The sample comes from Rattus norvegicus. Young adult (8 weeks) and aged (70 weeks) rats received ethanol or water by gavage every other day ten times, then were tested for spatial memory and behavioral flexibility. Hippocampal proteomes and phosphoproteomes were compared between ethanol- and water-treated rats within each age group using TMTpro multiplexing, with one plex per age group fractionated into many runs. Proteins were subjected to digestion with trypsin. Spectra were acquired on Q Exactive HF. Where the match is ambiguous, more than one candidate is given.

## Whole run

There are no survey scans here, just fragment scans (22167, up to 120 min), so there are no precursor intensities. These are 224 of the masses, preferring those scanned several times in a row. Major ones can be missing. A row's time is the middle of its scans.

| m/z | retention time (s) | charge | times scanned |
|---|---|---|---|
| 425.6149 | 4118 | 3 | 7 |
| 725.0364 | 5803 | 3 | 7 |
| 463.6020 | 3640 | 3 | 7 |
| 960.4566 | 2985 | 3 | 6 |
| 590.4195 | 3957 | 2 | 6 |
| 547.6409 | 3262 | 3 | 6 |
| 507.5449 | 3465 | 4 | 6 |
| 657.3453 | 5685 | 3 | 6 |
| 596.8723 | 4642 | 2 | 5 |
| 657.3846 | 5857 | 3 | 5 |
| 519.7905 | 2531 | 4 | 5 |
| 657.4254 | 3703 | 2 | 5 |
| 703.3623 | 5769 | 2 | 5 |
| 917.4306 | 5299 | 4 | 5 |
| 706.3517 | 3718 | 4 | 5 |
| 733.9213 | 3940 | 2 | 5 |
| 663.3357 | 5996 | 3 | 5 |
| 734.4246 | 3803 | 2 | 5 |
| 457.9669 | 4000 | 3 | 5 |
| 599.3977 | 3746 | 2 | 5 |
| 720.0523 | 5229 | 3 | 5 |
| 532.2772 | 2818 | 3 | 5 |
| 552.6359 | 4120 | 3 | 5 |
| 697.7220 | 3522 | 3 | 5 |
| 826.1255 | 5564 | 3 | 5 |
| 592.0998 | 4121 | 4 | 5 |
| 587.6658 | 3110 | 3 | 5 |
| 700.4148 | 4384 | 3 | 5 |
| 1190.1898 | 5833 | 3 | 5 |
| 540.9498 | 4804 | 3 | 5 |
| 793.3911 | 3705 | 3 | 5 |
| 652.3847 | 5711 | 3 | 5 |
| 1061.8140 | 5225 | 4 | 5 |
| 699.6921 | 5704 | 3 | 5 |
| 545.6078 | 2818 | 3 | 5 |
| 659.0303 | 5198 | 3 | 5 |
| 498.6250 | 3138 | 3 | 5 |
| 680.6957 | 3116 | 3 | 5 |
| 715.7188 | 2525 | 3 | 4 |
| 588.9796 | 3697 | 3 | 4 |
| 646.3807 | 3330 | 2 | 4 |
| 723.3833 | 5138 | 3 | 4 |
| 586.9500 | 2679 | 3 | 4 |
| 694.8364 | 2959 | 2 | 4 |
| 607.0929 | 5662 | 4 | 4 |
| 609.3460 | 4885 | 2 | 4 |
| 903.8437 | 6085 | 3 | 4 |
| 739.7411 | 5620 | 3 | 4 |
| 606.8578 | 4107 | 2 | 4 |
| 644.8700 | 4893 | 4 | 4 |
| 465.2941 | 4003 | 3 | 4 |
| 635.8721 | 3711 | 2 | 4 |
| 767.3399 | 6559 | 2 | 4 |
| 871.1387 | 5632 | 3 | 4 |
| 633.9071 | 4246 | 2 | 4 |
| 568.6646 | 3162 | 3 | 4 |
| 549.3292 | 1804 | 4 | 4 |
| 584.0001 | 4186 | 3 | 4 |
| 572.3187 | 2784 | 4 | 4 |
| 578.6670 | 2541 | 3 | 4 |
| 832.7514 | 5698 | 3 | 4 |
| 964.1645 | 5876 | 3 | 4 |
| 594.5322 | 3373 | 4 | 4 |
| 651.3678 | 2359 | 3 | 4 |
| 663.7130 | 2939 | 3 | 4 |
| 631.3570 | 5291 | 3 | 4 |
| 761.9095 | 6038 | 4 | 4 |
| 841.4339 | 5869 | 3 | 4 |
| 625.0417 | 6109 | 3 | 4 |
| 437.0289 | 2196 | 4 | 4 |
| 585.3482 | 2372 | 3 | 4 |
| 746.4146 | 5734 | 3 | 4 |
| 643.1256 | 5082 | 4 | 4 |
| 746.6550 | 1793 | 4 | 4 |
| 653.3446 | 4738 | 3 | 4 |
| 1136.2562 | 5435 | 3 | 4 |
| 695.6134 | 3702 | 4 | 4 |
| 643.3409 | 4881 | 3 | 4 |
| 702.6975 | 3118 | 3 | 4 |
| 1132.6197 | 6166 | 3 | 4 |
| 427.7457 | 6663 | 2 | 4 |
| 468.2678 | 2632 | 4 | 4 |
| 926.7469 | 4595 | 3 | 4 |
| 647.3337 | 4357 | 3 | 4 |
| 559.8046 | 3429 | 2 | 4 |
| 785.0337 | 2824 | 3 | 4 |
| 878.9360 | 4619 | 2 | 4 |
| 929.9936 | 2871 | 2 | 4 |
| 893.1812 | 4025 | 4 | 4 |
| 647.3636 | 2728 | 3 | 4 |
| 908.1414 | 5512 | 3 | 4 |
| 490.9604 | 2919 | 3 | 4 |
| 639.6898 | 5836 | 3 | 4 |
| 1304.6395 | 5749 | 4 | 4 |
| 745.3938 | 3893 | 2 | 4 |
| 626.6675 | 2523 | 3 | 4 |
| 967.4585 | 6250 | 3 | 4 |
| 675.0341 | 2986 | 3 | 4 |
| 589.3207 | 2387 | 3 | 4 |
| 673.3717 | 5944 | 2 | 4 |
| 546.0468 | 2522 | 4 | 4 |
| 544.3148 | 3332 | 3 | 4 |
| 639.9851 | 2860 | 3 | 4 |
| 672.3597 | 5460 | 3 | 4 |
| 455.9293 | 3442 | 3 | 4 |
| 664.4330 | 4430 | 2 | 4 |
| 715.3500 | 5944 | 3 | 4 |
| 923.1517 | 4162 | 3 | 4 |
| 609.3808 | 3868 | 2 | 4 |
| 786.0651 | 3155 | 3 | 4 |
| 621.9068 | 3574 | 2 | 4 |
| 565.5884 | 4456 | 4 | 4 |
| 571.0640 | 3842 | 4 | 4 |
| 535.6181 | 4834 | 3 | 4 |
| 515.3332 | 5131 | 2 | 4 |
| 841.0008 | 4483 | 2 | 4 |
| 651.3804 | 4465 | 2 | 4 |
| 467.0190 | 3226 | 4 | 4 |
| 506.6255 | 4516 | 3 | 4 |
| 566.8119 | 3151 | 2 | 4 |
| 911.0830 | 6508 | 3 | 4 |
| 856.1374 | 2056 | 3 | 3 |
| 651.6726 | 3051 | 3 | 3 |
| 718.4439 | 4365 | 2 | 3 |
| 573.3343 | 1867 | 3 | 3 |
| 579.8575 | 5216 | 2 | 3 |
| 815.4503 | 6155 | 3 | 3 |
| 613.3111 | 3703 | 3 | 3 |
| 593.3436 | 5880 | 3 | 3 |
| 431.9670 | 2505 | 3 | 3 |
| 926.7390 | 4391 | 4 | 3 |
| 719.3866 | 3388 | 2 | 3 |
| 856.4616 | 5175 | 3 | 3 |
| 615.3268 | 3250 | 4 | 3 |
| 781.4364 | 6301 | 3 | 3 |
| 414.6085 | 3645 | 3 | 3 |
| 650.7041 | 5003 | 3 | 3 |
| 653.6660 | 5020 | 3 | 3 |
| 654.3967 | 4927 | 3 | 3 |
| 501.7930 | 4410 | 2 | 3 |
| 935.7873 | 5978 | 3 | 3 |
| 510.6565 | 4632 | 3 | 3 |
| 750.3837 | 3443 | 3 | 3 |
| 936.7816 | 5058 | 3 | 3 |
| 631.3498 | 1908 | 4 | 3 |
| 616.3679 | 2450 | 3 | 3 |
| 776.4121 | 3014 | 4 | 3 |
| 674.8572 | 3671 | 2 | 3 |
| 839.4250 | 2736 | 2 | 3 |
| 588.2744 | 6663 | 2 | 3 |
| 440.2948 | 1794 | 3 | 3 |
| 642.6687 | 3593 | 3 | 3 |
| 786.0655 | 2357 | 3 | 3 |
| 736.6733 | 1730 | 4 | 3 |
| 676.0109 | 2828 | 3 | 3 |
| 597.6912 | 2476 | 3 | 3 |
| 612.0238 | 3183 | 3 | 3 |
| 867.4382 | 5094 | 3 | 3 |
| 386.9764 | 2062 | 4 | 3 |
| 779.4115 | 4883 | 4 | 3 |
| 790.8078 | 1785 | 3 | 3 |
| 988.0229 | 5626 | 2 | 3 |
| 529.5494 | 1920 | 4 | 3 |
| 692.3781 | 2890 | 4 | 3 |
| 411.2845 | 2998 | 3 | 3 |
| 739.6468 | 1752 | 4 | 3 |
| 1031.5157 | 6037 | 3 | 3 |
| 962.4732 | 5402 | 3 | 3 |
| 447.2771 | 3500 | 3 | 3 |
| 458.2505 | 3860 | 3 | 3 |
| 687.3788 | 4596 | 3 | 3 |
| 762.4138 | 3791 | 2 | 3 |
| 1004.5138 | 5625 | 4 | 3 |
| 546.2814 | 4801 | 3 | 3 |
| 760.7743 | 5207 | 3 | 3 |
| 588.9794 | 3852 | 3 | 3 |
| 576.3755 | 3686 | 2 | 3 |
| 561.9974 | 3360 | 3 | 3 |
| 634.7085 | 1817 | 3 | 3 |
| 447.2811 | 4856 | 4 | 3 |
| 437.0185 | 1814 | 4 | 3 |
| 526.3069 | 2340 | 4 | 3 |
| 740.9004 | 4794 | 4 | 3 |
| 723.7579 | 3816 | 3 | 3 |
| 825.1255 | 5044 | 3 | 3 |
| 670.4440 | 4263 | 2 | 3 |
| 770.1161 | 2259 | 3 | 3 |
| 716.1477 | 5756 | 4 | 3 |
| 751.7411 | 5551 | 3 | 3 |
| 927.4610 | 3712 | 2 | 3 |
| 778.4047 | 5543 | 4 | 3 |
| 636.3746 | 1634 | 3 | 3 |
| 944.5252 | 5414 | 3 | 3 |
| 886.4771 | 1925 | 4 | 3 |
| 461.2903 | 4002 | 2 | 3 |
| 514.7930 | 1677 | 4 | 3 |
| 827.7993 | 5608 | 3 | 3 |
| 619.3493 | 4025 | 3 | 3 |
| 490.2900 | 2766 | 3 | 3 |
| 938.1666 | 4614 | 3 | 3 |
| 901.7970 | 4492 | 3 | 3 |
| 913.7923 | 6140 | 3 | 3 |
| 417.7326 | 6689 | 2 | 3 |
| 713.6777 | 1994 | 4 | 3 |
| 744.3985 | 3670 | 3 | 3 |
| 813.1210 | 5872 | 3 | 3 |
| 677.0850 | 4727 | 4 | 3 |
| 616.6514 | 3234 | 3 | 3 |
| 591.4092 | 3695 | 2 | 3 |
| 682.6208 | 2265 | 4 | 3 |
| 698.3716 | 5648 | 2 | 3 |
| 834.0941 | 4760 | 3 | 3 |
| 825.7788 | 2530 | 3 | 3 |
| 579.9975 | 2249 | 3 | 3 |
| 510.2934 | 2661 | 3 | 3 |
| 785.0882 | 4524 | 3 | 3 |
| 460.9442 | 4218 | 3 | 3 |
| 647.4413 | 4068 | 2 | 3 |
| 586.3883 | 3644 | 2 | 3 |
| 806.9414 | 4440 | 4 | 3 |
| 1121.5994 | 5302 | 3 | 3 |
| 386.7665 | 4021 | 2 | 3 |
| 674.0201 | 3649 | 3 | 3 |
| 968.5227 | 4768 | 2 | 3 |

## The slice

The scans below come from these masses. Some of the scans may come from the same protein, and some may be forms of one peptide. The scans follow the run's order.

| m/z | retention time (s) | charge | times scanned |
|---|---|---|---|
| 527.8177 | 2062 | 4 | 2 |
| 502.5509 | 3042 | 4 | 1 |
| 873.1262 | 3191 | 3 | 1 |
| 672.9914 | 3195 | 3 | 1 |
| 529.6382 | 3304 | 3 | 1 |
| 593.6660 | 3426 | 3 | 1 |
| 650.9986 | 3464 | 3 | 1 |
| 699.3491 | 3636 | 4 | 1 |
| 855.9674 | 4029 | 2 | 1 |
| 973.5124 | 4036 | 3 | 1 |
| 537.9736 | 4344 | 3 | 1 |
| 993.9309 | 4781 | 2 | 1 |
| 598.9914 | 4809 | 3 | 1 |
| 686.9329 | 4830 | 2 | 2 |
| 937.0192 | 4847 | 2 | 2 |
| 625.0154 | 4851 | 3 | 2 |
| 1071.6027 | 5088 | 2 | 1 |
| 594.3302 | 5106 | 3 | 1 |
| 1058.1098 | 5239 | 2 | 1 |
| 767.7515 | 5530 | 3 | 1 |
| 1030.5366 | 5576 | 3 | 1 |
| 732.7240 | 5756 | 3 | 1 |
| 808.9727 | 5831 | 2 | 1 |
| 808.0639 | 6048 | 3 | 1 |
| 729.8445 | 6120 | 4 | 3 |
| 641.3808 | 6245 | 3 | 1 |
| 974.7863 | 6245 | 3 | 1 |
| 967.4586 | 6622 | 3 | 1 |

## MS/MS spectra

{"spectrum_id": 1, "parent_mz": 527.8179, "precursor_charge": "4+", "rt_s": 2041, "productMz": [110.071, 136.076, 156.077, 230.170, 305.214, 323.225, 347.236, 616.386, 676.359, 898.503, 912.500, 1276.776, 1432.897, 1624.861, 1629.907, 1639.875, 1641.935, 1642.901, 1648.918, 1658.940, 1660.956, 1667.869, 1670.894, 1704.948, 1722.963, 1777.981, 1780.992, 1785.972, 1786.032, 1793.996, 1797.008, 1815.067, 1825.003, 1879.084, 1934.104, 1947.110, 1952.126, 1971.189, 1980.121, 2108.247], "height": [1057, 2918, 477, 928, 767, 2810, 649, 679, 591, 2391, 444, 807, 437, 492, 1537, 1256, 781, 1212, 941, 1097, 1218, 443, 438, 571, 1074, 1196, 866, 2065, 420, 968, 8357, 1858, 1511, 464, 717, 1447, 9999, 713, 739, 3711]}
First choice: none found

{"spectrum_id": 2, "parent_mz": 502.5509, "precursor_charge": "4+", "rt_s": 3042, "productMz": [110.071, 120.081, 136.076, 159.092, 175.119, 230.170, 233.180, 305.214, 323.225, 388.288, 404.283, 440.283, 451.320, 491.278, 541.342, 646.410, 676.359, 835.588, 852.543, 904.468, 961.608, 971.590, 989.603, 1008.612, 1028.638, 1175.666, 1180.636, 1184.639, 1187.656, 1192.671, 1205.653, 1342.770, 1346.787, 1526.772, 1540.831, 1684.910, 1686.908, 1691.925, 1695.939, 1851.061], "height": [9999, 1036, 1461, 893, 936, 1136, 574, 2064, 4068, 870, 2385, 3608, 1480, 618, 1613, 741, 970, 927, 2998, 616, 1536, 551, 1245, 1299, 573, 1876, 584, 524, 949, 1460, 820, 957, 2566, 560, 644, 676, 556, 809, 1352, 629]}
First choice: unknown

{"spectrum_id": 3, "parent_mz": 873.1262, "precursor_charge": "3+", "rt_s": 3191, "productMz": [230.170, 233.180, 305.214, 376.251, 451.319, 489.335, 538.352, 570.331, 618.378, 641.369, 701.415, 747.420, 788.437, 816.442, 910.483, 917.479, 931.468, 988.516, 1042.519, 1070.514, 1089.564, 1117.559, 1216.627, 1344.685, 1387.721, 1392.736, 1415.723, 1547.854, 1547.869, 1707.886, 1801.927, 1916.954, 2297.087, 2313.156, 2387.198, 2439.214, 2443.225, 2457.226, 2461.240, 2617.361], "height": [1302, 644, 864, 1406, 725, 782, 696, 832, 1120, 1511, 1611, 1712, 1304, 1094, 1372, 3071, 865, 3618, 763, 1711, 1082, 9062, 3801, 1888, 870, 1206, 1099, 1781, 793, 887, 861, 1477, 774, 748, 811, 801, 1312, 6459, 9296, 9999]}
First choice: (tmtpro)-ALEEYC(cam)PSK(tmtpro)DDYSK(tmtpro) [high, 99%]
From: WD repeat domain 47 (Wdr47, G3V9M3)
Matched peaks: y1 (451.319); y2 (538.352); y3 (701.415); y4 (816.442); y5 (931.468); y8 (1547.854); y9 (1707.886); b1 (376.251); b2 (489.335); b3 (618.378); b4 (747.420); b5 (910.483); b6 (1070.514); b10 (1801.927); b11 (1916.954); a6 (1042.519); precursor (2617.361); cleaved tag (305.214)

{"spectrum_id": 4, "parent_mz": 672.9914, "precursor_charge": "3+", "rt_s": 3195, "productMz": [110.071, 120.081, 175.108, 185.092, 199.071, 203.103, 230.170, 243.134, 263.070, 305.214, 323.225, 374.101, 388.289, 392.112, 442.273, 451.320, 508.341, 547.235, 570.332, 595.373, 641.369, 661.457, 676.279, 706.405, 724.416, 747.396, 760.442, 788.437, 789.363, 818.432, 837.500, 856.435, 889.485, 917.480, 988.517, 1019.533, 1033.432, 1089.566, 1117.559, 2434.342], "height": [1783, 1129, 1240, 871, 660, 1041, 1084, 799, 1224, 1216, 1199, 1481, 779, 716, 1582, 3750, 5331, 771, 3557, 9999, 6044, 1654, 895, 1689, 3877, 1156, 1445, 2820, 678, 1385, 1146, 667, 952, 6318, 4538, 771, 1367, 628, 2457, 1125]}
First choice: TTTNEELEDM(ox)LESGK(tmtpro) [high, 99%]
From: Syntaxin-1B (Stx1b, P61265)
Matched peaks: y1 (451.320); y2 (508.341); y3 (595.373); y4 (724.416); y5 (837.500); b2 (203.103); b5 (547.235); b6 (676.279); b7 (789.363); b9 (1033.432); y4-H2O (706.405); b2-H2O (185.092); a2 (175.108); int(EDM(ox)-H2O) (374.101); int(EDM(ox)) (392.112); cleaved tag (305.214)

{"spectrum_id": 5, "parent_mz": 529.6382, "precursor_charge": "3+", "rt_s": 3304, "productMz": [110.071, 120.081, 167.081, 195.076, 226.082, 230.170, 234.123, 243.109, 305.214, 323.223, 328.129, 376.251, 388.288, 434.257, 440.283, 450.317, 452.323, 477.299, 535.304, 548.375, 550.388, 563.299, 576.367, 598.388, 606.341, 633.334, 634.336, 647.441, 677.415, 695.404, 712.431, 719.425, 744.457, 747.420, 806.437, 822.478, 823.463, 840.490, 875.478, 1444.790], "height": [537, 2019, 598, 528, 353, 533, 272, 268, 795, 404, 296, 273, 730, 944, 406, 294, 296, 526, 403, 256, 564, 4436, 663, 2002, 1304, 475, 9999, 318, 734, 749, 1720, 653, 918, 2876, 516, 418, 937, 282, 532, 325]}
First choice: (tmtpro)-EEAIQNFK(tmtpro) [high, 99%]
From: Transcription elongation regulator 1 (Tcerg1, A0ABK0LU61)
Matched peaks: y2 (598.388); y3 (712.431); y4 (840.490); b1 (434.257); b2 (563.299); b3 (634.336); b4 (747.420); b5 (875.478); y3-NH3 (695.404); y4-H2O (822.478); y4-NH3 (823.463); a2 (535.304); a3 (606.341); a4 (719.425); int(QN) (243.109); imm. F (120.081); cleaved tag (305.214)

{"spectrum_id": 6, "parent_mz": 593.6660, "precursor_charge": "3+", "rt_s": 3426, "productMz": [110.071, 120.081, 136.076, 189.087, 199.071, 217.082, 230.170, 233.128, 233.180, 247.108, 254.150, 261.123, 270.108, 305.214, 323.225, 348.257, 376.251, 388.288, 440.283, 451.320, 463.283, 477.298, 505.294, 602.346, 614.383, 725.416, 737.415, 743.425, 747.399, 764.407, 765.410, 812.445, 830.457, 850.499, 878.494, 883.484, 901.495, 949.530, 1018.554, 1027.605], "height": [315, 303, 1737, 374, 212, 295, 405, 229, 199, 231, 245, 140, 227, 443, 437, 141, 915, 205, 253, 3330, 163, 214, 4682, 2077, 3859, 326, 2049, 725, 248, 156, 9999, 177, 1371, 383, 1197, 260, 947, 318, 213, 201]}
First choice: (tmtpro)-AEPYIASEYK(tmtpro) [high, 99%]
From: Dedicator of cytokinesis 9 (Dock9, F1LSM8)
Matched peaks: y1 (451.320); y2 (614.383); y3 (743.425); y4 (830.457); y5 (901.495); b1 (376.251); b2 (505.294); b3 (602.346); b4 (765.410); b5 (878.494); b6 (949.530); y3-H2O (725.416); y4-H2O (812.445); y5-H2O (883.484); b4-H2O (747.399); b7-H2O (1018.554); a1 (348.257); a2 (477.298); a4 (737.415); a5 (850.499); int(SE-CO) (189.087); int(SE-H2O) (199.071); int(SE) (217.082); int(PY-CO) (233.128); int(PY) (261.123); imm. Y (136.076); cleaved tag (305.214)

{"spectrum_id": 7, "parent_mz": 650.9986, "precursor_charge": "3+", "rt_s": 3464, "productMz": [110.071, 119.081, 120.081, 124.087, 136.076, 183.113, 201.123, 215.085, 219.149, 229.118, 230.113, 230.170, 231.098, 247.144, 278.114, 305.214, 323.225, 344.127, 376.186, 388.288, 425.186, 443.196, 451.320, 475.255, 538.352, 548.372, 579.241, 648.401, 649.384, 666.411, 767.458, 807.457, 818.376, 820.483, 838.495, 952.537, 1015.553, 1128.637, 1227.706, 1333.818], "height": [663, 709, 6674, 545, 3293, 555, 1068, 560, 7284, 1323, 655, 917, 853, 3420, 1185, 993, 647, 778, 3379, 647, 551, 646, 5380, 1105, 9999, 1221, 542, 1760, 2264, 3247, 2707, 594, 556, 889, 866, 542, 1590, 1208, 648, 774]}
First choice: FVEVMTEYNATQSK(tmtpro) [high, 99%]
From: Syntaxin-1B (Stx1b, P61265)
Matched peaks: y1 (451.320); y2 (538.352); y3 (666.411); y4 (767.458); y5 (838.495); y6 (952.537); b2 (247.144); b3 (376.186); b4 (475.255); y3-H2O (648.401); y3-NH3 (649.384); y5-H2O (820.483); b7-H2O (818.376); a2 (219.149); int(VE-CO) (201.123); int(VE) (229.118); int(TQ) (230.113); int(TE) (231.098); int(YN) (278.114); imm. F (120.081); imm. Y (136.076); cleaved tag (305.214)

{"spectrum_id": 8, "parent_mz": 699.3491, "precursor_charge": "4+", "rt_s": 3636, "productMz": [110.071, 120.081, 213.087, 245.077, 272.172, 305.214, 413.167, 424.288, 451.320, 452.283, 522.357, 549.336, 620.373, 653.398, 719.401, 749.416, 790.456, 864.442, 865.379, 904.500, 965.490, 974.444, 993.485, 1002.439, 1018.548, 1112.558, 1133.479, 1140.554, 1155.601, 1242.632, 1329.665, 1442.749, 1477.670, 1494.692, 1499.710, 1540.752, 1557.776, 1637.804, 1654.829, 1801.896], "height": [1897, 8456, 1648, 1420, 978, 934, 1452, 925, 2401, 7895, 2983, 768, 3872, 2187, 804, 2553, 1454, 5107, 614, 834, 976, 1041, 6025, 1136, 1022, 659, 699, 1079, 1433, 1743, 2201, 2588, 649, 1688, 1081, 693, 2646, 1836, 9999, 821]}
First choice: (tmtpro)-FPAEDEFPDLSSHNNHMAK(tmtpro) [high, 99%]
From: Creatine kinase B-type (Ckb, P07335)
Matched peaks: y1 (451.320); y2 (522.357); y3 (653.398); y4 (790.456); y5 (904.500); y6 (1018.548); y7 (1155.601); y8 (1242.632); y9 (1329.665); y10 (1442.749); y11 (1557.776); y12 (1654.829); y13 (1801.896); b1 (452.283); b2 (549.336); b3 (620.373); b4 (749.416); b5 (864.442); b6 (993.485); b7 (1140.554); y11-NH3 (1540.752); y12-NH3 (1637.804); a1 (424.288); a6 (965.490); a7 (1112.558); int(PD) (213.087); int(ED) (245.077); int(PAED) (413.167); imm. H (110.071); imm. F (120.081); cleaved tag (305.214)

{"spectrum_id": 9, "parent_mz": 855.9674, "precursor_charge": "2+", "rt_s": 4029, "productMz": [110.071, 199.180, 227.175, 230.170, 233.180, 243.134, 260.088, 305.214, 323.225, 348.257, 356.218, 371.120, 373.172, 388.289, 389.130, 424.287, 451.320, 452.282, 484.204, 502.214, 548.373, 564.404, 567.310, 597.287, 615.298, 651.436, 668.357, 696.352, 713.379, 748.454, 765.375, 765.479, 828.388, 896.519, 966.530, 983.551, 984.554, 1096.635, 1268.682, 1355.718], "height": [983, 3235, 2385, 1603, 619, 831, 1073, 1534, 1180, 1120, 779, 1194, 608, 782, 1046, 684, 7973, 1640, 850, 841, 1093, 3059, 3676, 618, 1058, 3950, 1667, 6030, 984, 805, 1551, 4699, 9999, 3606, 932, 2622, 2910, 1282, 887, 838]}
First choice: LLESGDLSMNSIK(tmtpro) [high, 99%]
From: AP-3 complex subunit delta-1 (Ap3d1, F7F0K5)
Matched peaks: y1 (451.320); y2 (564.404); y3 (651.436); y4 (765.479); y5 (896.519); y6 (983.551); y7 (1096.635); y9 (1268.682); y10 (1355.718); b2 (227.175); b3 (356.218); b6 (615.298); y4-NH3 (748.454); y6-NH3 (966.530); b6-H2O (597.287); a2 (199.180); int(LE) (243.134); int(SGD) (260.088); int(SGDL) (373.172); int(ESGD) (389.130); cleaved tag (305.214); y6 isotope (984.554)

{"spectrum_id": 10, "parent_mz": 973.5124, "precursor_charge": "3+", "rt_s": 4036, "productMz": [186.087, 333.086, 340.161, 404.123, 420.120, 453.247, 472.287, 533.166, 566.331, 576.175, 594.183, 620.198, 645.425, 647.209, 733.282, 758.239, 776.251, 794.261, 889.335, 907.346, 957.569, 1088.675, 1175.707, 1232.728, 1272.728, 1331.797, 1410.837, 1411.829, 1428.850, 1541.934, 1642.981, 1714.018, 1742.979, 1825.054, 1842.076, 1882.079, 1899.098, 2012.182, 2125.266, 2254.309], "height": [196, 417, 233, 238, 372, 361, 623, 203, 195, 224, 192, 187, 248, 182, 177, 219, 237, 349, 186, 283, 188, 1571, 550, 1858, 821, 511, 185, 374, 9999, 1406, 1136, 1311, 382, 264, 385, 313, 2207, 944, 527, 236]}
First choice: SSSC(cam)GDAELLGQATLPVGSPSK(tmtpro)PLSR [high, 99%]
From: C2CD2-like (C2cd2l, F7EUW3)
Matched peaks: y4 (472.287); y7 (1088.675); y8 (1175.707); y9 (1232.728); y10 (1331.797); y11 (1428.850); y12 (1541.934); y13 (1642.981); y14 (1714.018); y15 (1842.076); y16 (1899.098); y17 (2012.182); y18 (2125.266); y19 (2254.309); b6 (594.183); b8 (794.261); b9 (907.346); y11-H2O (1410.837); y11-NH3 (1411.829); y15-NH3 (1825.054); y16-NH3 (1882.079); b4-H2O (404.123); b6-H2O (576.175); b7-H2O (647.209); b8-H2O (776.251); b9-H2O (889.335); int(GQ) (186.087); int(C(cam)GD) (333.086); int(SC(cam)GD) (420.120)

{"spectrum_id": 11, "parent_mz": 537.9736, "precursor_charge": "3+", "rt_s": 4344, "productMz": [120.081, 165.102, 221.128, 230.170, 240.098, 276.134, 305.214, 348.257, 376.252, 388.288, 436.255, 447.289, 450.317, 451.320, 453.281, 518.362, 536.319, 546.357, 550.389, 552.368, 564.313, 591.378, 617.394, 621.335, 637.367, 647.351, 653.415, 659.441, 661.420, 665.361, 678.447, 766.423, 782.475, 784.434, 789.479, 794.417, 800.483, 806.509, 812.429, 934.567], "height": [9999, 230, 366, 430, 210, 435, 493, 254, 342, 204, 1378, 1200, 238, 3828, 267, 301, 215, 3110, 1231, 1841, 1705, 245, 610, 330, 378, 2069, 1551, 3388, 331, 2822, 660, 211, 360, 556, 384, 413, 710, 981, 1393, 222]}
First choice: (tmtpro)-MQTFFTTK(tmtpro) [high, 99%]
From: Solute carrier family 24 member 4 (Slc24a4, A0A0G2K3S9)
Matched peaks: y1 (451.320); y2 (552.368); y3 (653.415); y4 (800.483); b1 (436.255); b2 (564.313); b3 (665.361); b4 (812.429); y4-H2O (782.475); b3-H2O (647.351); b4-H2O (794.417); a2 (536.319); a3 (637.367); a4 (784.434); imm. F (120.081); cleaved tag (305.214)

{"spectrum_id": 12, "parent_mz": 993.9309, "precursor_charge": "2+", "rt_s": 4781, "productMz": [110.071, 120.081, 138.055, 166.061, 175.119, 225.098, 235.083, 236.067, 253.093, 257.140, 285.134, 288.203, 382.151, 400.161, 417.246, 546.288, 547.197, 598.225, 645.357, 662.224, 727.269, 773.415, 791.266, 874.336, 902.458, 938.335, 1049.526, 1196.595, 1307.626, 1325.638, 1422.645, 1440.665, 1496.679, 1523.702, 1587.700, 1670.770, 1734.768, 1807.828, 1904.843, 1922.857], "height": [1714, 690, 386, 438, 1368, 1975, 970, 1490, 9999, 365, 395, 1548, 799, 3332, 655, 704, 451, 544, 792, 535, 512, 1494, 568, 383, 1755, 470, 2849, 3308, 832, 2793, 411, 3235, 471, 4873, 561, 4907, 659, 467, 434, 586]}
First choice: DHFM(ox)DEFFEQVEEIR [high, 99%]
From: Syntaxin-1B (Stx1b, P61265)
Matched peaks: y1 (175.119); y2 (288.203); y3 (417.246); y4 (546.288); y5 (645.357); y6 (773.415); y7 (902.458); y8 (1049.526); y9 (1196.595); y10 (1325.638); y11 (1440.665); y12 (1587.700); y13 (1734.768); b2 (253.093); b3 (400.161); b4 (547.197); b5 (662.224); b6 (791.266); b7 (938.335); y10-H2O (1307.626); y11-H2O (1422.645); y12-CH4SO (1523.702); y13-CH4SO (1670.770); y14-CH4SO (1807.828); b2-H2O (235.083); b3-H2O (382.151); b5-CH4SO (598.225); b6-CH4SO (727.269); b7-CH4SO (874.336); a2 (225.098); int(HF-CO) (257.140); int(HF) (285.134); imm. H (110.071); imm. F (120.081)

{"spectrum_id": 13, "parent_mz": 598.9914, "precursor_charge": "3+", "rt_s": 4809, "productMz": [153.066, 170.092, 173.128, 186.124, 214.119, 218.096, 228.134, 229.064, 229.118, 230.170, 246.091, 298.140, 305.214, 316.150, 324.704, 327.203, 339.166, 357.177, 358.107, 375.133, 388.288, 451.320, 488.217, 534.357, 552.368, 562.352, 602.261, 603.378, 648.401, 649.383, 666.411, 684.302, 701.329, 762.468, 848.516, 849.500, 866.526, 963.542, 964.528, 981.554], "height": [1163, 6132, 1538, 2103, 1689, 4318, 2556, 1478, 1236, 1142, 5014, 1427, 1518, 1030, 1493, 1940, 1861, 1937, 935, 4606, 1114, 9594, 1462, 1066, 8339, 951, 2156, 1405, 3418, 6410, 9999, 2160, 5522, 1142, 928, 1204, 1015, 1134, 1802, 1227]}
First choice: NMELNVLDSLNTK(tmtpro) [high, 99%]
From: AP-3 complex subunit delta-1 (Ap3d1, F7F0K5)
Matched peaks: y1 (451.320); y2 (552.368); y3 (666.411); y5 (866.526); y6 (981.554); b2 (246.091); b3 (375.133); b4 (488.217); b5 (602.261); b6 (701.329); y2-H2O (534.357); y3-H2O (648.401); y3-NH3 (649.383); y3-H2O^2+ (324.704); y4-NH3 (762.468); y5-H2O (848.516); y5-NH3 (849.500); y6-H2O (963.542); y6-NH3 (964.528); b2-NH3 (229.064); b3-NH3 (358.107); b6-NH3 (684.302); a2 (218.096); int(NV-CO) (186.124); int(NV) (214.119); int(LN) (228.134); int(LD) (229.118); int(LDS-H2O) (298.140); int(LDS) (316.150); int(LNV) (327.203); int(ELN-H2O) (339.166); int(ELN) (357.177); cleaved tag (305.214)

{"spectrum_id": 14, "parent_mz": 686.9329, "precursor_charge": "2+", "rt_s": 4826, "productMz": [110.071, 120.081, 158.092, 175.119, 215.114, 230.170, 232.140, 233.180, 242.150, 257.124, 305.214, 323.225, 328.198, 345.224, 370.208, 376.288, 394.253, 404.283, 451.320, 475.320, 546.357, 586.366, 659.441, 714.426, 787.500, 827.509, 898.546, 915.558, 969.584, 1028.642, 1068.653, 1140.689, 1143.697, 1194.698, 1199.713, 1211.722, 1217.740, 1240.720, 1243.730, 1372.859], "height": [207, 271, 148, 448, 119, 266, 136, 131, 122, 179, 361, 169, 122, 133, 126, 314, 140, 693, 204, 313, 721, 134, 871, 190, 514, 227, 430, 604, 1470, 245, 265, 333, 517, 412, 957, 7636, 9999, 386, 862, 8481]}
First choice: (tmtpro)-VAAIQQILGR [high, 99%]
From: SKI3 subunit of superkiller complex (Skic3, D3ZL50)
Matched peaks: y1 (175.119); y2 (232.140); y3 (345.224); y5 (586.366); y6 (714.426); y7 (827.509); y8 (898.546); y9 (969.584); b1 (404.283); b2 (475.320); b3 (546.357); b4 (659.441); b5 (787.500); b6 (915.558); b7 (1028.642); y1-NH3 (158.092); y2-NH3 (215.114); y3-NH3 (328.198); a1 (376.288); precursor (1372.859); cleaved tag (305.214)

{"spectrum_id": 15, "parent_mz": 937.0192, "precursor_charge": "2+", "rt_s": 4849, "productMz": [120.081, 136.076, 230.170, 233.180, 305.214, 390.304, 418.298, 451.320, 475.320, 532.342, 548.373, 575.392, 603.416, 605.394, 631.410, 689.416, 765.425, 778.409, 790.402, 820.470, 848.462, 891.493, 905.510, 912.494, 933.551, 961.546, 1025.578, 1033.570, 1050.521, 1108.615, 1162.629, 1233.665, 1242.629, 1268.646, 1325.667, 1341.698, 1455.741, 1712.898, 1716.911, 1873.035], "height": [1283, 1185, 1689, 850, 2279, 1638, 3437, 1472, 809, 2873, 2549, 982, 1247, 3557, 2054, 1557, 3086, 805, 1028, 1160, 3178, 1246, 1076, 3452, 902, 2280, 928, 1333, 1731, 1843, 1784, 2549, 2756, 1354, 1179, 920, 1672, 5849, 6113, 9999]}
First choice: (tmtpro)-INVGC(cam)IFC(cam)GPK(tmtpro) [high, 99%]
From: HBS1-like protein (Hbs1l, Q6AXM7)
Matched peaks: y1 (451.320); y2 (548.373); y3 (605.394); y4 (765.425); y5 (912.494); y6 (1025.578); y8 (1242.629); y9 (1341.698); y10 (1455.741); b1 (418.298); b2 (532.342); b3 (631.410); b5 (848.462); b6 (961.546); b7 (1108.615); b8 (1268.646); b9 (1325.667); a1 (390.304); a3 (603.416); a5 (820.470); a6 (933.551); precursor (1873.035); imm. F (120.081); cleaved tag (305.214)

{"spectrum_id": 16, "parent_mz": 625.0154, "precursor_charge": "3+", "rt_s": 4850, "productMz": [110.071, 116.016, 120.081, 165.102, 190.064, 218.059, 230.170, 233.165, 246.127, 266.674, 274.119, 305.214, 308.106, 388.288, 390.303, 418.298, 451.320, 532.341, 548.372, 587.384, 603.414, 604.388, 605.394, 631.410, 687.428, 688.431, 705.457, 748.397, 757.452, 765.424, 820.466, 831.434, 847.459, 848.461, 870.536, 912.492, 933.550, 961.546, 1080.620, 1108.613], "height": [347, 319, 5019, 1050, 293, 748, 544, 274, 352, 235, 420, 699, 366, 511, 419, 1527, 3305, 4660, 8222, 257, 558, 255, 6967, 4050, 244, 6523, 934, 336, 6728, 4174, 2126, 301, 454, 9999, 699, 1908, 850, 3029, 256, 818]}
Same neutral mass as scan 15, at another charge and at about the same time. Recurring here: scan 15's b5, b6, b7, y1, y2, y3, y4 and y5.
First choice: (tmtpro)-INVGC(cam)IFC(cam)GPK(tmtpro) [high, 99%]
From: HBS1-like protein (Hbs1l, Q6AXM7)
Matched peaks: y1 (451.320); y2 (548.372); y3 (605.394); y4 (765.424); y5 (912.492); b1 (418.298); b2 (532.341); b3 (631.410); b4 (688.431); b5 (848.461); b6 (961.546); b7 (1108.613); y3-H2O (587.384); y4-NH3 (748.397); b5-NH3 (831.434); a1 (390.303); a3 (603.414); a5 (820.466); a6 (933.550); a7 (1080.620); int(GC(cam)-CO) (190.064); int(GC(cam)) (218.059); int(C(cam)I-CO) (246.127); int(C(cam)I) (274.119); int(FC(cam)) (308.106); imm. F (120.081); cleaved tag (305.214)

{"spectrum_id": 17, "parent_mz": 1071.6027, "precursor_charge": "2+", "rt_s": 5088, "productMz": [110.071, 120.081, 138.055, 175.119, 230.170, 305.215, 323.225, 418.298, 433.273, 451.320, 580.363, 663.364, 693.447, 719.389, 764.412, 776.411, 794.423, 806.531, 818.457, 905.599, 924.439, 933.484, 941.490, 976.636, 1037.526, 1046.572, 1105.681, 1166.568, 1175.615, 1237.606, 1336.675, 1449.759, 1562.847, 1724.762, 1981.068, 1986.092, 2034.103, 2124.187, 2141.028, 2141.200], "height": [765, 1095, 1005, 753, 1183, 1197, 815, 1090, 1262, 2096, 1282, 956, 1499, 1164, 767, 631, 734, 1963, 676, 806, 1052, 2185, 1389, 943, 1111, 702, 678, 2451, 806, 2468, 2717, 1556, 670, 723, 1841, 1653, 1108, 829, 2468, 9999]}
First choice: (tmtpro)-QTETC(cam)LEAVLLEK(tmtpro) [high, 99%]
From: Proteasome assembly chaperone 1 (Psmg1, A0A8I6A4K6)
Matched peaks: y1 (451.320); y2 (580.363); y3 (693.447); y4 (806.531); y5 (905.599); y6 (976.636); y7 (1105.681); b1 (433.273); b3 (663.364); b4 (764.412); b5 (924.439); b6 (1037.526); b7 (1166.568); b8 (1237.606); b9 (1336.675); b10 (1449.759); b11 (1562.847); cleaved tag (305.215)

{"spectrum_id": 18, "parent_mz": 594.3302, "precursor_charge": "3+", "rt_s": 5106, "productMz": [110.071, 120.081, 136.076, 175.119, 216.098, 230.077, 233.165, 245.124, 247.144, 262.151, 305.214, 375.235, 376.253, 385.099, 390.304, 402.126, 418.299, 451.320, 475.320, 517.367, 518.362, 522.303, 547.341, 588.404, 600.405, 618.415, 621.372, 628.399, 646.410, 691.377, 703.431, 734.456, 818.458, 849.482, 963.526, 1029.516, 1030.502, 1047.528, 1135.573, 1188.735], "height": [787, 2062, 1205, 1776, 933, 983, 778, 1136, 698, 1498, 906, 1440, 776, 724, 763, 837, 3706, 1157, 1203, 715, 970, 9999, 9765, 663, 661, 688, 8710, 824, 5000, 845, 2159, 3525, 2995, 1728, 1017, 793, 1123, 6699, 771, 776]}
First choice: (tmtpro)-LEVGDNDLVFISR [high, 99%]
From: Leucine rich repeat and Ig domain containing 3 (Lingo3, A0ABK0LAU1)
Matched peaks: y1 (175.119); y2 (262.151); y3 (375.235); y4 (522.303); y5 (621.372); y6 (734.456); y7 (849.482); y8 (963.526); y10 (1135.573); b1 (418.299); b2 (547.341); b3 (646.410); b4 (703.431); b5 (818.458); b7 (1047.528); y2-NH3 (245.124); b3-H2O (628.399); b7-H2O (1029.516); b7-NH3 (1030.502); a1 (390.304); a3 (618.415); int(DN) (230.077); int(VF) (247.144); int(GDND) (402.126); imm. F (120.081); cleaved tag (305.214)

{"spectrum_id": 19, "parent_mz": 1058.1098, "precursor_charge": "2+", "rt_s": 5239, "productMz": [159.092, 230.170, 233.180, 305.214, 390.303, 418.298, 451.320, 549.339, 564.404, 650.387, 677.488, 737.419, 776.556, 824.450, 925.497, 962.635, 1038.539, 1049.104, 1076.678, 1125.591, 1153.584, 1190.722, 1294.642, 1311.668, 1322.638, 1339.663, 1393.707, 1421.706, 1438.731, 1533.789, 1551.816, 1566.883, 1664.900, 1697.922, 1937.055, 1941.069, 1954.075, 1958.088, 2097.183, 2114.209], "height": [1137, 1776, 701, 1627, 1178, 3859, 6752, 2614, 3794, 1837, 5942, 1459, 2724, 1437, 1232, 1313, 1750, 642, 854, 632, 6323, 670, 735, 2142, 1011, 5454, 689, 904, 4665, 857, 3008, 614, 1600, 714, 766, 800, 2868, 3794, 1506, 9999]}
First choice: (tmtpro)-LMTSSTNNWVLIK(tmtpro) [high, 99%]
From: AP-3 complex subunit delta-1 (Ap3d1, F7F0K5)
Matched peaks: y1 (451.320); y2 (564.404); y3 (677.488); y4 (776.556); y5 (962.635); y6 (1076.678); y7 (1190.722); y11 (1566.883); y12 (1697.922); b1 (418.298); b2 (549.339); b3 (650.387); b4 (737.419); b5 (824.450); b6 (925.497); b8 (1153.584); b9 (1339.663); b10 (1438.731); b11 (1551.816); b12 (1664.900); b9-NH3 (1322.638); b10-NH3 (1421.706); a1 (390.303); a8 (1125.591); a9 (1311.668); precursor-H2O^2+ (1049.104); imm. W (159.092); cleaved tag (305.214)

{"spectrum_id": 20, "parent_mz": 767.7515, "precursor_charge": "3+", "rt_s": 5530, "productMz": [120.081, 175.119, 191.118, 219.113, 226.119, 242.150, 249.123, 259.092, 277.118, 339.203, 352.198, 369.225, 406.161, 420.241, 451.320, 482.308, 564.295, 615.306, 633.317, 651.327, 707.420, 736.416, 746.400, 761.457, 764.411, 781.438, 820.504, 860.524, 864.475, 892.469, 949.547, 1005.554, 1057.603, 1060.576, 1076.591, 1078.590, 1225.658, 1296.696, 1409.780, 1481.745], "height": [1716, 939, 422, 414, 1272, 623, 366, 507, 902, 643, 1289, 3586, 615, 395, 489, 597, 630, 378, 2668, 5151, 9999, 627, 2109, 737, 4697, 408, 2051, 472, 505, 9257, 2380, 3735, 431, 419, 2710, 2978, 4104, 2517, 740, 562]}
First choice: (tmtpro)-DGSSIQIAFEEIPQLPPR [high, 99%]
From: C2CD2-like (C2cd2l, F7EUW3)
Matched peaks: y1 (175.119); y3 (369.225); y4 (482.308); y6 (707.420); y7 (820.504); y8 (949.547); y9 (1078.590); y10 (1225.658); y11 (1296.696); y12 (1409.780); b1 (420.241); b3 (564.295); b4 (651.327); b5 (764.411); b6 (892.469); b7 (1005.554); b8 (1076.591); b11 (1481.745); y3-NH3 (352.198); y9-H2O (1060.576); b4-H2O (633.317); b5-H2O (746.400); a5 (736.416); a6 (864.475); int(AF-CO) (191.118); int(AF) (219.113); int(PQ) (226.119); int(IQ) (242.150); int(FE-CO) (249.123); int(EE) (259.092); int(FE) (277.118); int(IPQ) (339.203); int(FEE) (406.161); imm. F (120.081)

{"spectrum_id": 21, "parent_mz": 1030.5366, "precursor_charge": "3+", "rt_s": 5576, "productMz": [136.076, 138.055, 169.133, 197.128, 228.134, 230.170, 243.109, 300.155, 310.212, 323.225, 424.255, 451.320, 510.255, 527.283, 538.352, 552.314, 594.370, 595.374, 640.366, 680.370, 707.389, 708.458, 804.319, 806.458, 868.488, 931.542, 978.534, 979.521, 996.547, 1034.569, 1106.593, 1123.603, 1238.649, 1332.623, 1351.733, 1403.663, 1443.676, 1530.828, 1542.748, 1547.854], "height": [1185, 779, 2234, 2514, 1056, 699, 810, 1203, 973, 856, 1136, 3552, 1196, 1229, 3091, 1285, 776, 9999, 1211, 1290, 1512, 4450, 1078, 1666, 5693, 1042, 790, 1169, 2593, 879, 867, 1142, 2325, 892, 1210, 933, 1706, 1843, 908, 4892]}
First choice: LGELNIGMDSLGNEVPVLNQQC(cam)LGSK(tmtpro) [high, 99%]
From: WD repeat domain 47 (Wdr47, G3V9M3)
Matched peaks: y1 (451.320); y2 (538.352); y3 (595.374); y4 (708.458); y5 (868.488); y6 (996.547); y8 (1238.649); y9 (1351.733); y11 (1547.854); b3 (300.155); b5 (527.283); b6 (640.366); b14 (1443.676); b15 (1542.748); y6-H2O (978.534); y6-NH3 (979.521); y7-H2O (1106.593); y11-NH3 (1530.828); b5-NH3 (510.255); int(VP-CO) (169.133); int(VP) (197.128); int(LN) (228.134); int(NQ) (243.109); int(PVL) (310.212); int(PVLN) (424.255); int(PVLNQ) (552.314); int(PVLNQQ) (680.370)

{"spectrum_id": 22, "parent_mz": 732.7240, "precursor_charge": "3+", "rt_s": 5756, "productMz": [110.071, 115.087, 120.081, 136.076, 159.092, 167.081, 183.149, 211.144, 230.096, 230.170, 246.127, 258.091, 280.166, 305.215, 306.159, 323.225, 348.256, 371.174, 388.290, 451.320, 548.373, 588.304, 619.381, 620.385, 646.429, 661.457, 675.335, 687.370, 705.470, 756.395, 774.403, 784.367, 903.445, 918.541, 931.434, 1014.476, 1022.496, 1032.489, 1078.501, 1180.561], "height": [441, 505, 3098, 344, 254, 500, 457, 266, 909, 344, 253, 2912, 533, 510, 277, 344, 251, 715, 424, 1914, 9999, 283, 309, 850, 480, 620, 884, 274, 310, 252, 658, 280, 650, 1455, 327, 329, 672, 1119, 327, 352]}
First choice: SPITFEVEEFVPC(cam)IPK(tmtpro) [high, 99%]
From: Dedicator of cytokinesis 9 (Dock9, F1LSM8)
Matched peaks: y1 (451.320); y2 (548.373); y3 (661.457); y5 (918.541); b6 (675.335); b7 (774.403); b8 (903.445); b9 (1032.489); b2-H2O (167.081); b3-H2O (280.166); b7-H2O (756.395); b9-H2O (1014.476); int(PI-CO) (183.149); int(PI) (211.144); int(PC(cam)-CO) (230.096); int(PC(cam)) (258.091); int(PC(cam)I) (371.174); int(PITFE) (588.304); int(PITFEV) (687.370); imm. F (120.081); cleaved tag (305.215)

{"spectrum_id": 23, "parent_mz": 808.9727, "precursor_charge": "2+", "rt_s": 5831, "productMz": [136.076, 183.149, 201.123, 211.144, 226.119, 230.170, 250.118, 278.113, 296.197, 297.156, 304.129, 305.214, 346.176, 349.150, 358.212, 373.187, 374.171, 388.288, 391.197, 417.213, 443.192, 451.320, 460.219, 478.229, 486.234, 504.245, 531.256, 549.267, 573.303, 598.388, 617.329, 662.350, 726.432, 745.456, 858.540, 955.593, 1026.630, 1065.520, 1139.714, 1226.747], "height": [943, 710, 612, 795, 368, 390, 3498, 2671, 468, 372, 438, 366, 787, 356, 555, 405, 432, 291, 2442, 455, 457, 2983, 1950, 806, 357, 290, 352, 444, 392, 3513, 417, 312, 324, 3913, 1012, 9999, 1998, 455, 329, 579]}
First choice: NYLSLAPLFFK(tmtpro) [high, 99%]
From: AP-3 complex subunit delta-1 (Ap3d1, F7F0K5)
Matched peaks: y1 (451.320); y2 (598.388); y3 (745.456); y4 (858.540); y5 (955.593); y6 (1026.630); y7 (1139.714); y8 (1226.747); b2 (278.113); b3 (391.197); b4 (478.229); b6 (662.350); b3-H2O (373.187); b3-NH3 (374.171); b4-H2O (460.219); b5-H2O (573.303); a2 (250.118); int(PL-CO) (183.149); int(LS) (201.123); int(PL) (211.144); int(PLF) (358.212); imm. Y (136.076); cleaved tag (305.214)

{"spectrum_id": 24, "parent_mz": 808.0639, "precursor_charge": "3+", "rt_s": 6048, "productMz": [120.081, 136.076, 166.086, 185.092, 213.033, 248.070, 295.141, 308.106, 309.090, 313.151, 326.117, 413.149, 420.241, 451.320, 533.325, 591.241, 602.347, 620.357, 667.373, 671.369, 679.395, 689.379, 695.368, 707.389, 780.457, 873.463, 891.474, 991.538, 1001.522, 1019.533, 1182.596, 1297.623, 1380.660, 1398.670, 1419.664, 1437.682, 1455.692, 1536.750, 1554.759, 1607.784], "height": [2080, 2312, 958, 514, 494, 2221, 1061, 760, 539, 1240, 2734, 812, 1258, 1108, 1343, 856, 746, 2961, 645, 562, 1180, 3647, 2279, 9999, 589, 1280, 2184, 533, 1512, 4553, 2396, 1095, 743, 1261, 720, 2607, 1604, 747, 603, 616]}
First choice: (tmtpro)-DLSSPSQYDTGVALTGLSC(cam)F [high, 99%]
From: AP-3 complex subunit delta-1 (Ap3d1, F7F0K5)
Matched peaks: y1 (166.086); y2 (326.117); y3 (413.149); b1 (420.241); b2 (533.325); b3 (620.357); b4 (707.389); b6 (891.474); b7 (1019.533); b8 (1182.596); b9 (1297.623); b10 (1398.670); b11 (1455.692); b12 (1554.759); y2-H2O (308.106); b3-H2O (602.347); b4-H2O (689.379); b6-H2O (873.463); b7-H2O (1001.522); b10-H2O (1380.660); b11-H2O (1437.682); b12-H2O (1536.750); b13-H2O (1607.784); a4 (679.395); a7 (991.538); int(SP) (185.092); int(SC(cam)) (248.070); int(PSQ-H2O) (295.141); int(PSQ) (313.151); int(PSQYD) (591.241); imm. F (120.081); imm. Y (136.076)

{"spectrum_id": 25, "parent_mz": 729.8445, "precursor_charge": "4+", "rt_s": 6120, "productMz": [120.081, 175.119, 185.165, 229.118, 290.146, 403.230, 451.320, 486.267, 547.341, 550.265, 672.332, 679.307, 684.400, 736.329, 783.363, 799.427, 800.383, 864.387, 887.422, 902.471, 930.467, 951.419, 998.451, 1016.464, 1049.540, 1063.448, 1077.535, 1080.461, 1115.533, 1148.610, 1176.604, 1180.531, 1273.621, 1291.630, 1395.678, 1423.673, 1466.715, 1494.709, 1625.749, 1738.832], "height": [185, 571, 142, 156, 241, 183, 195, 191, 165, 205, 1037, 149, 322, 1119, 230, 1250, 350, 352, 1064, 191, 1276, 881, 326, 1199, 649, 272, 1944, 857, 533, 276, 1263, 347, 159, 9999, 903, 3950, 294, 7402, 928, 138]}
First choice: (tmtpro)-ELHDMFVDMAMLVESQGEM(ox)IDR [high, 99%]
From: Syntaxin-1B (Stx1b, P61265)
Matched peaks: y1 (175.119); y2 (290.146); y3 (403.230); y4 (550.265); y5 (679.307); y6 (736.329); y7 (864.387); y8 (951.419); y9 (1080.461); b2 (547.341); b3 (684.400); b4 (799.427); b5 (930.467); b6 (1077.535); b7 (1176.604); b8 (1291.630); y4-CH4SO (486.267); y6-CH4SO (672.332); y8-CH4SO (887.422); y9-CH4SO (1016.464); y10-CH4SO (1115.533); b8-H2O (1273.621); a5 (902.471); a6 (1049.540); a7 (1148.610); int(VE) (229.118); imm. F (120.081)

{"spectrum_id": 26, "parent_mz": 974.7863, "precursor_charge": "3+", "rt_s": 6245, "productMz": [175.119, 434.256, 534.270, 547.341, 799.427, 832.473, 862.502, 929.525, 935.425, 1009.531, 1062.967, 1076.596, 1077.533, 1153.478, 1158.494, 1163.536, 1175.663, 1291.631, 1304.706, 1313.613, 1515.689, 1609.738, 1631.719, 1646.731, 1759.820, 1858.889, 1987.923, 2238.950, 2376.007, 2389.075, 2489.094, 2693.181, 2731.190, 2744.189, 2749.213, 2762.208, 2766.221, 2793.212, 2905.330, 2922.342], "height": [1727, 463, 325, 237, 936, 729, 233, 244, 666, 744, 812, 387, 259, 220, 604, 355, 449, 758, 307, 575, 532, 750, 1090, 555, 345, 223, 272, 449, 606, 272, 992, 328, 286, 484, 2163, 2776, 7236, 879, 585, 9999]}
Compared with scan 25, this peptide measures about 5.99 Da heavier. Recurring here: that scan's b2, b4, b6 and y1.
First choice: (tmtpro)-ELHDMFVDMAMLVESQGEMIDR, carrying a sodium ion in place of a proton (+21.982 Da) at an undetermined site [fairly high, 90%]
From: Syntaxin-1B (Stx1b, P61265)
Matched peaks: y1 (175.119); y4 (534.270); y8 (935.425); y10 (1163.536); y14 (1609.738); y19 (2238.950); y20 (2376.007); y21 (2489.094); b1 (434.256); b2 (547.341); b4 (799.427); b6 (1077.533); b8 (1313.613); b10 (1515.689); b11 (1646.731); b12 (1759.820); b13 (1858.889); b14 (1987.923); b18 (2389.075); b21-NH3 (2731.190); precursor (2922.342)

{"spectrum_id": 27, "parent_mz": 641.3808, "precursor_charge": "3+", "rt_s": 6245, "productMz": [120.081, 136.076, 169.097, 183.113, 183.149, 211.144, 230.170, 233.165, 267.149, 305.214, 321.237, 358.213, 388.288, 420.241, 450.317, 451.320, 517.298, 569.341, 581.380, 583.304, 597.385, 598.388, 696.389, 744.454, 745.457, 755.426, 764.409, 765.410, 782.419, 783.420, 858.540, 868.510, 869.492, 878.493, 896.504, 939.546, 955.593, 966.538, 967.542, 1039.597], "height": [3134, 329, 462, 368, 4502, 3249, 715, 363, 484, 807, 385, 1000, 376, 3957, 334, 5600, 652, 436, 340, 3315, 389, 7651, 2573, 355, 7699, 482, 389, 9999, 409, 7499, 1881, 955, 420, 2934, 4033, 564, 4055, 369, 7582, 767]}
Against scan 23, this peptide measures about 305.19 Da heavier. Recurring here: that scan's y1, y2, y3, y4 and y5. Moved by the same mass: scan 23's b2 to 583.304, b3 to 696.389, b4 to 783.420, b6 to 967.542.
First choice: (tmtpro)-N(deam)YLSLAPLFFK(tmtpro) [high, 99%]
From: AP-3 complex subunit delta-1 (Ap3d1, F7F0K5)
Matched peaks: y1 (451.320); y2 (598.388); y3 (745.457); y4 (858.540); y5 (955.593); b1 (420.241); b2 (583.304); b3 (696.389); b4 (783.420); b5 (896.504); b6 (967.542); b4-H2O (765.410); b5-H2O (878.493); a4 (755.426); a5 (868.510); a6 (939.546); int(AP) (169.097); int(PL-CO) (183.149); int(PL) (211.144); int(PLF) (358.213); imm. F (120.081); imm. Y (136.076); cleaved tag (305.214)

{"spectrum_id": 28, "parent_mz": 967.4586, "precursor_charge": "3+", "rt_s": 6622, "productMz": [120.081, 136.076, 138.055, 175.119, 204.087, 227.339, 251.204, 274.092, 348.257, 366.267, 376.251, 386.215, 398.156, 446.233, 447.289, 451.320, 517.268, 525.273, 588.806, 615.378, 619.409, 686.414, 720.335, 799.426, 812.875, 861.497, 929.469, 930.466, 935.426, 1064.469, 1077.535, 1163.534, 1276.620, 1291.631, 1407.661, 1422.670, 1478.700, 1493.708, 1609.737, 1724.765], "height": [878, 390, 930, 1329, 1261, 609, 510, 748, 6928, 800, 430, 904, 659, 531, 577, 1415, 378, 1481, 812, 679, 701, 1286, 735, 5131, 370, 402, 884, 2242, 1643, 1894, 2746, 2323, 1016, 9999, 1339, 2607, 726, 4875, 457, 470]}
Compared with scan 25, this peptide measures about 15.99 Da lighter. The peaks in common include that scan's b4, b5, b6, b8 and y1. Moved by the same mass: scan 25's y6 to 720.335, y8 to 935.426, y9 to 1064.469.
First choice: (tmtpro)-ELHDMFVDMAMLVESQGEMIDR [high, 99%]
From: Syntaxin-1B (Stx1b, P61265)
Matched peaks: y1 (175.119); y6 (720.335); y8 (935.426); y9 (1064.469); y10 (1163.534); y11 (1276.620); y12 (1407.661); y13 (1478.700); y14 (1609.737); y15 (1724.765); b4 (799.426); b5 (930.466); b6 (1077.535); b7^2+ (588.806); b8 (1291.631); b9 (1422.670); b10 (1493.708); b11^2+ (812.875); imm. F (120.081)

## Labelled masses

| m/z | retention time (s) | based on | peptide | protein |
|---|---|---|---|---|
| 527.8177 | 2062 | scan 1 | unknown | - |
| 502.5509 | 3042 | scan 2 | unknown | - |
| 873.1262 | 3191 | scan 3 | (tmtpro)-ALEEYC(cam)PSK(tmtpro)DDYSK(tmtpro) | Wdr47 |
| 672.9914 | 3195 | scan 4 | TTTNEELEDM(ox)LESGK(tmtpro) | Stx1b |
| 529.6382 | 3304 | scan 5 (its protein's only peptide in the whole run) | (tmtpro)-EEAIQNFK(tmtpro) | Tcerg1 (rests on one peptide) |
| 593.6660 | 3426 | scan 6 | (tmtpro)-AEPYIASEYK(tmtpro) | Dock9 |
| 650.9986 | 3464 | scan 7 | FVEVMTEYNATQSK(tmtpro) | Stx1b |
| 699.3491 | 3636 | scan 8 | (tmtpro)-FPAEDEFPDLSSHNNHMAK(tmtpro) | Ckb |
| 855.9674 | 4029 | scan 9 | LLESGDLSMNSIK(tmtpro) | Ap3d1 |
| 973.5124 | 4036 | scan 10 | SSSC(cam)GDAELLGQATLPVGSPSK(tmtpro)PLSR | C2cd2l |
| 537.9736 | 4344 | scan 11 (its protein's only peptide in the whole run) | (tmtpro)-MQTFFTTK(tmtpro) | Slc24a4 (rests on one peptide) |
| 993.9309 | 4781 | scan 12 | DHFM(ox)DEFFEQVEEIR | Stx1b |
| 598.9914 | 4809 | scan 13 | NMELNVLDSLNTK(tmtpro) | Ap3d1 |
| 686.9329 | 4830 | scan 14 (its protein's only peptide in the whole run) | (tmtpro)-VAAIQQILGR | Skic3 (rests on one peptide) |
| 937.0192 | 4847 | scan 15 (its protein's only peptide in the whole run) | (tmtpro)-INVGC(cam)IFC(cam)GPK(tmtpro) | Hbs1l (rests on one peptide) |
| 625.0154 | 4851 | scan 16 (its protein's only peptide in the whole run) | (tmtpro)-INVGC(cam)IFC(cam)GPK(tmtpro) | Hbs1l (rests on one peptide) |
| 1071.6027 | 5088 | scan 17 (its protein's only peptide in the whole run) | (tmtpro)-QTETC(cam)LEAVLLEK(tmtpro) | Psmg1 (rests on one peptide) |
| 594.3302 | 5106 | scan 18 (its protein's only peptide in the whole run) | (tmtpro)-LEVGDNDLVFISR | Lingo3 (rests on one peptide) |
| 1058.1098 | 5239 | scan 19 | (tmtpro)-LMTSSTNNWVLIK(tmtpro) | Ap3d1 |
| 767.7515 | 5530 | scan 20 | (tmtpro)-DGSSIQIAFEEIPQLPPR | C2cd2l |
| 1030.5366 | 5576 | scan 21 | LGELNIGMDSLGNEVPVLNQQC(cam)LGSK(tmtpro) | Wdr47 |
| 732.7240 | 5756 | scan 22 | SPITFEVEEFVPC(cam)IPK(tmtpro) | Dock9 |
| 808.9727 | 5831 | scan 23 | NYLSLAPLFFK(tmtpro) | Ap3d1 |
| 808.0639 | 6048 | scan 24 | (tmtpro)-DLSSPSQYDTGVALTGLSC(cam)F | Ap3d1 |
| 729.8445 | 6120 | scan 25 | (tmtpro)-ELHDMFVDMAMLVESQGEM(ox)IDR | Stx1b |
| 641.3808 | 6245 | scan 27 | (tmtpro)-N(deam)YLSLAPLFFK(tmtpro) | Ap3d1 |
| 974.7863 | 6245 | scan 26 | (tmtpro)-ELHDMFVDMAMLVESQGEMIDR and a sodium ion in place of a proton (+21.982 Da), position not fixed by the fragments | Stx1b |
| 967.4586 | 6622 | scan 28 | (tmtpro)-ELHDMFVDMAMLVESQGEMIDR | Stx1b |

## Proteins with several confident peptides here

- Scans 3 and 21: 2 peptides of WD repeat domain 47 (Wdr47, G3V9M3). These scans cover residues 130-143 and 492-517 of its 928 residues.
- Scans 4, 7, 12, 25, 26 and 28: 4 peptides of Syntaxin-1B (Stx1b, P61265). These scans cover residues 26-40, 126-139, 158-172 and 210-231 of its 288 residues.
- Scans 6 and 22: 2 peptides of Dedicator of cytokinesis 9 (Dock9, F1LSM8). These scans cover residues 613-628 and 918-927 of its 2116 residues.
- Scans 9, 13, 19, 23, 24 and 27: 5 peptides of AP-3 complex subunit delta-1 (Ap3d1, F7F0K5). These scans cover residues 119-138, 217-240, 1014-1026 and 1112-1124 of its 1204 residues.
- Scans 10 and 20: 2 peptides of C2CD2-like (C2cd2l, F7EUW3). These scans cover residues 117-134 and 356-381 of its 708 residues.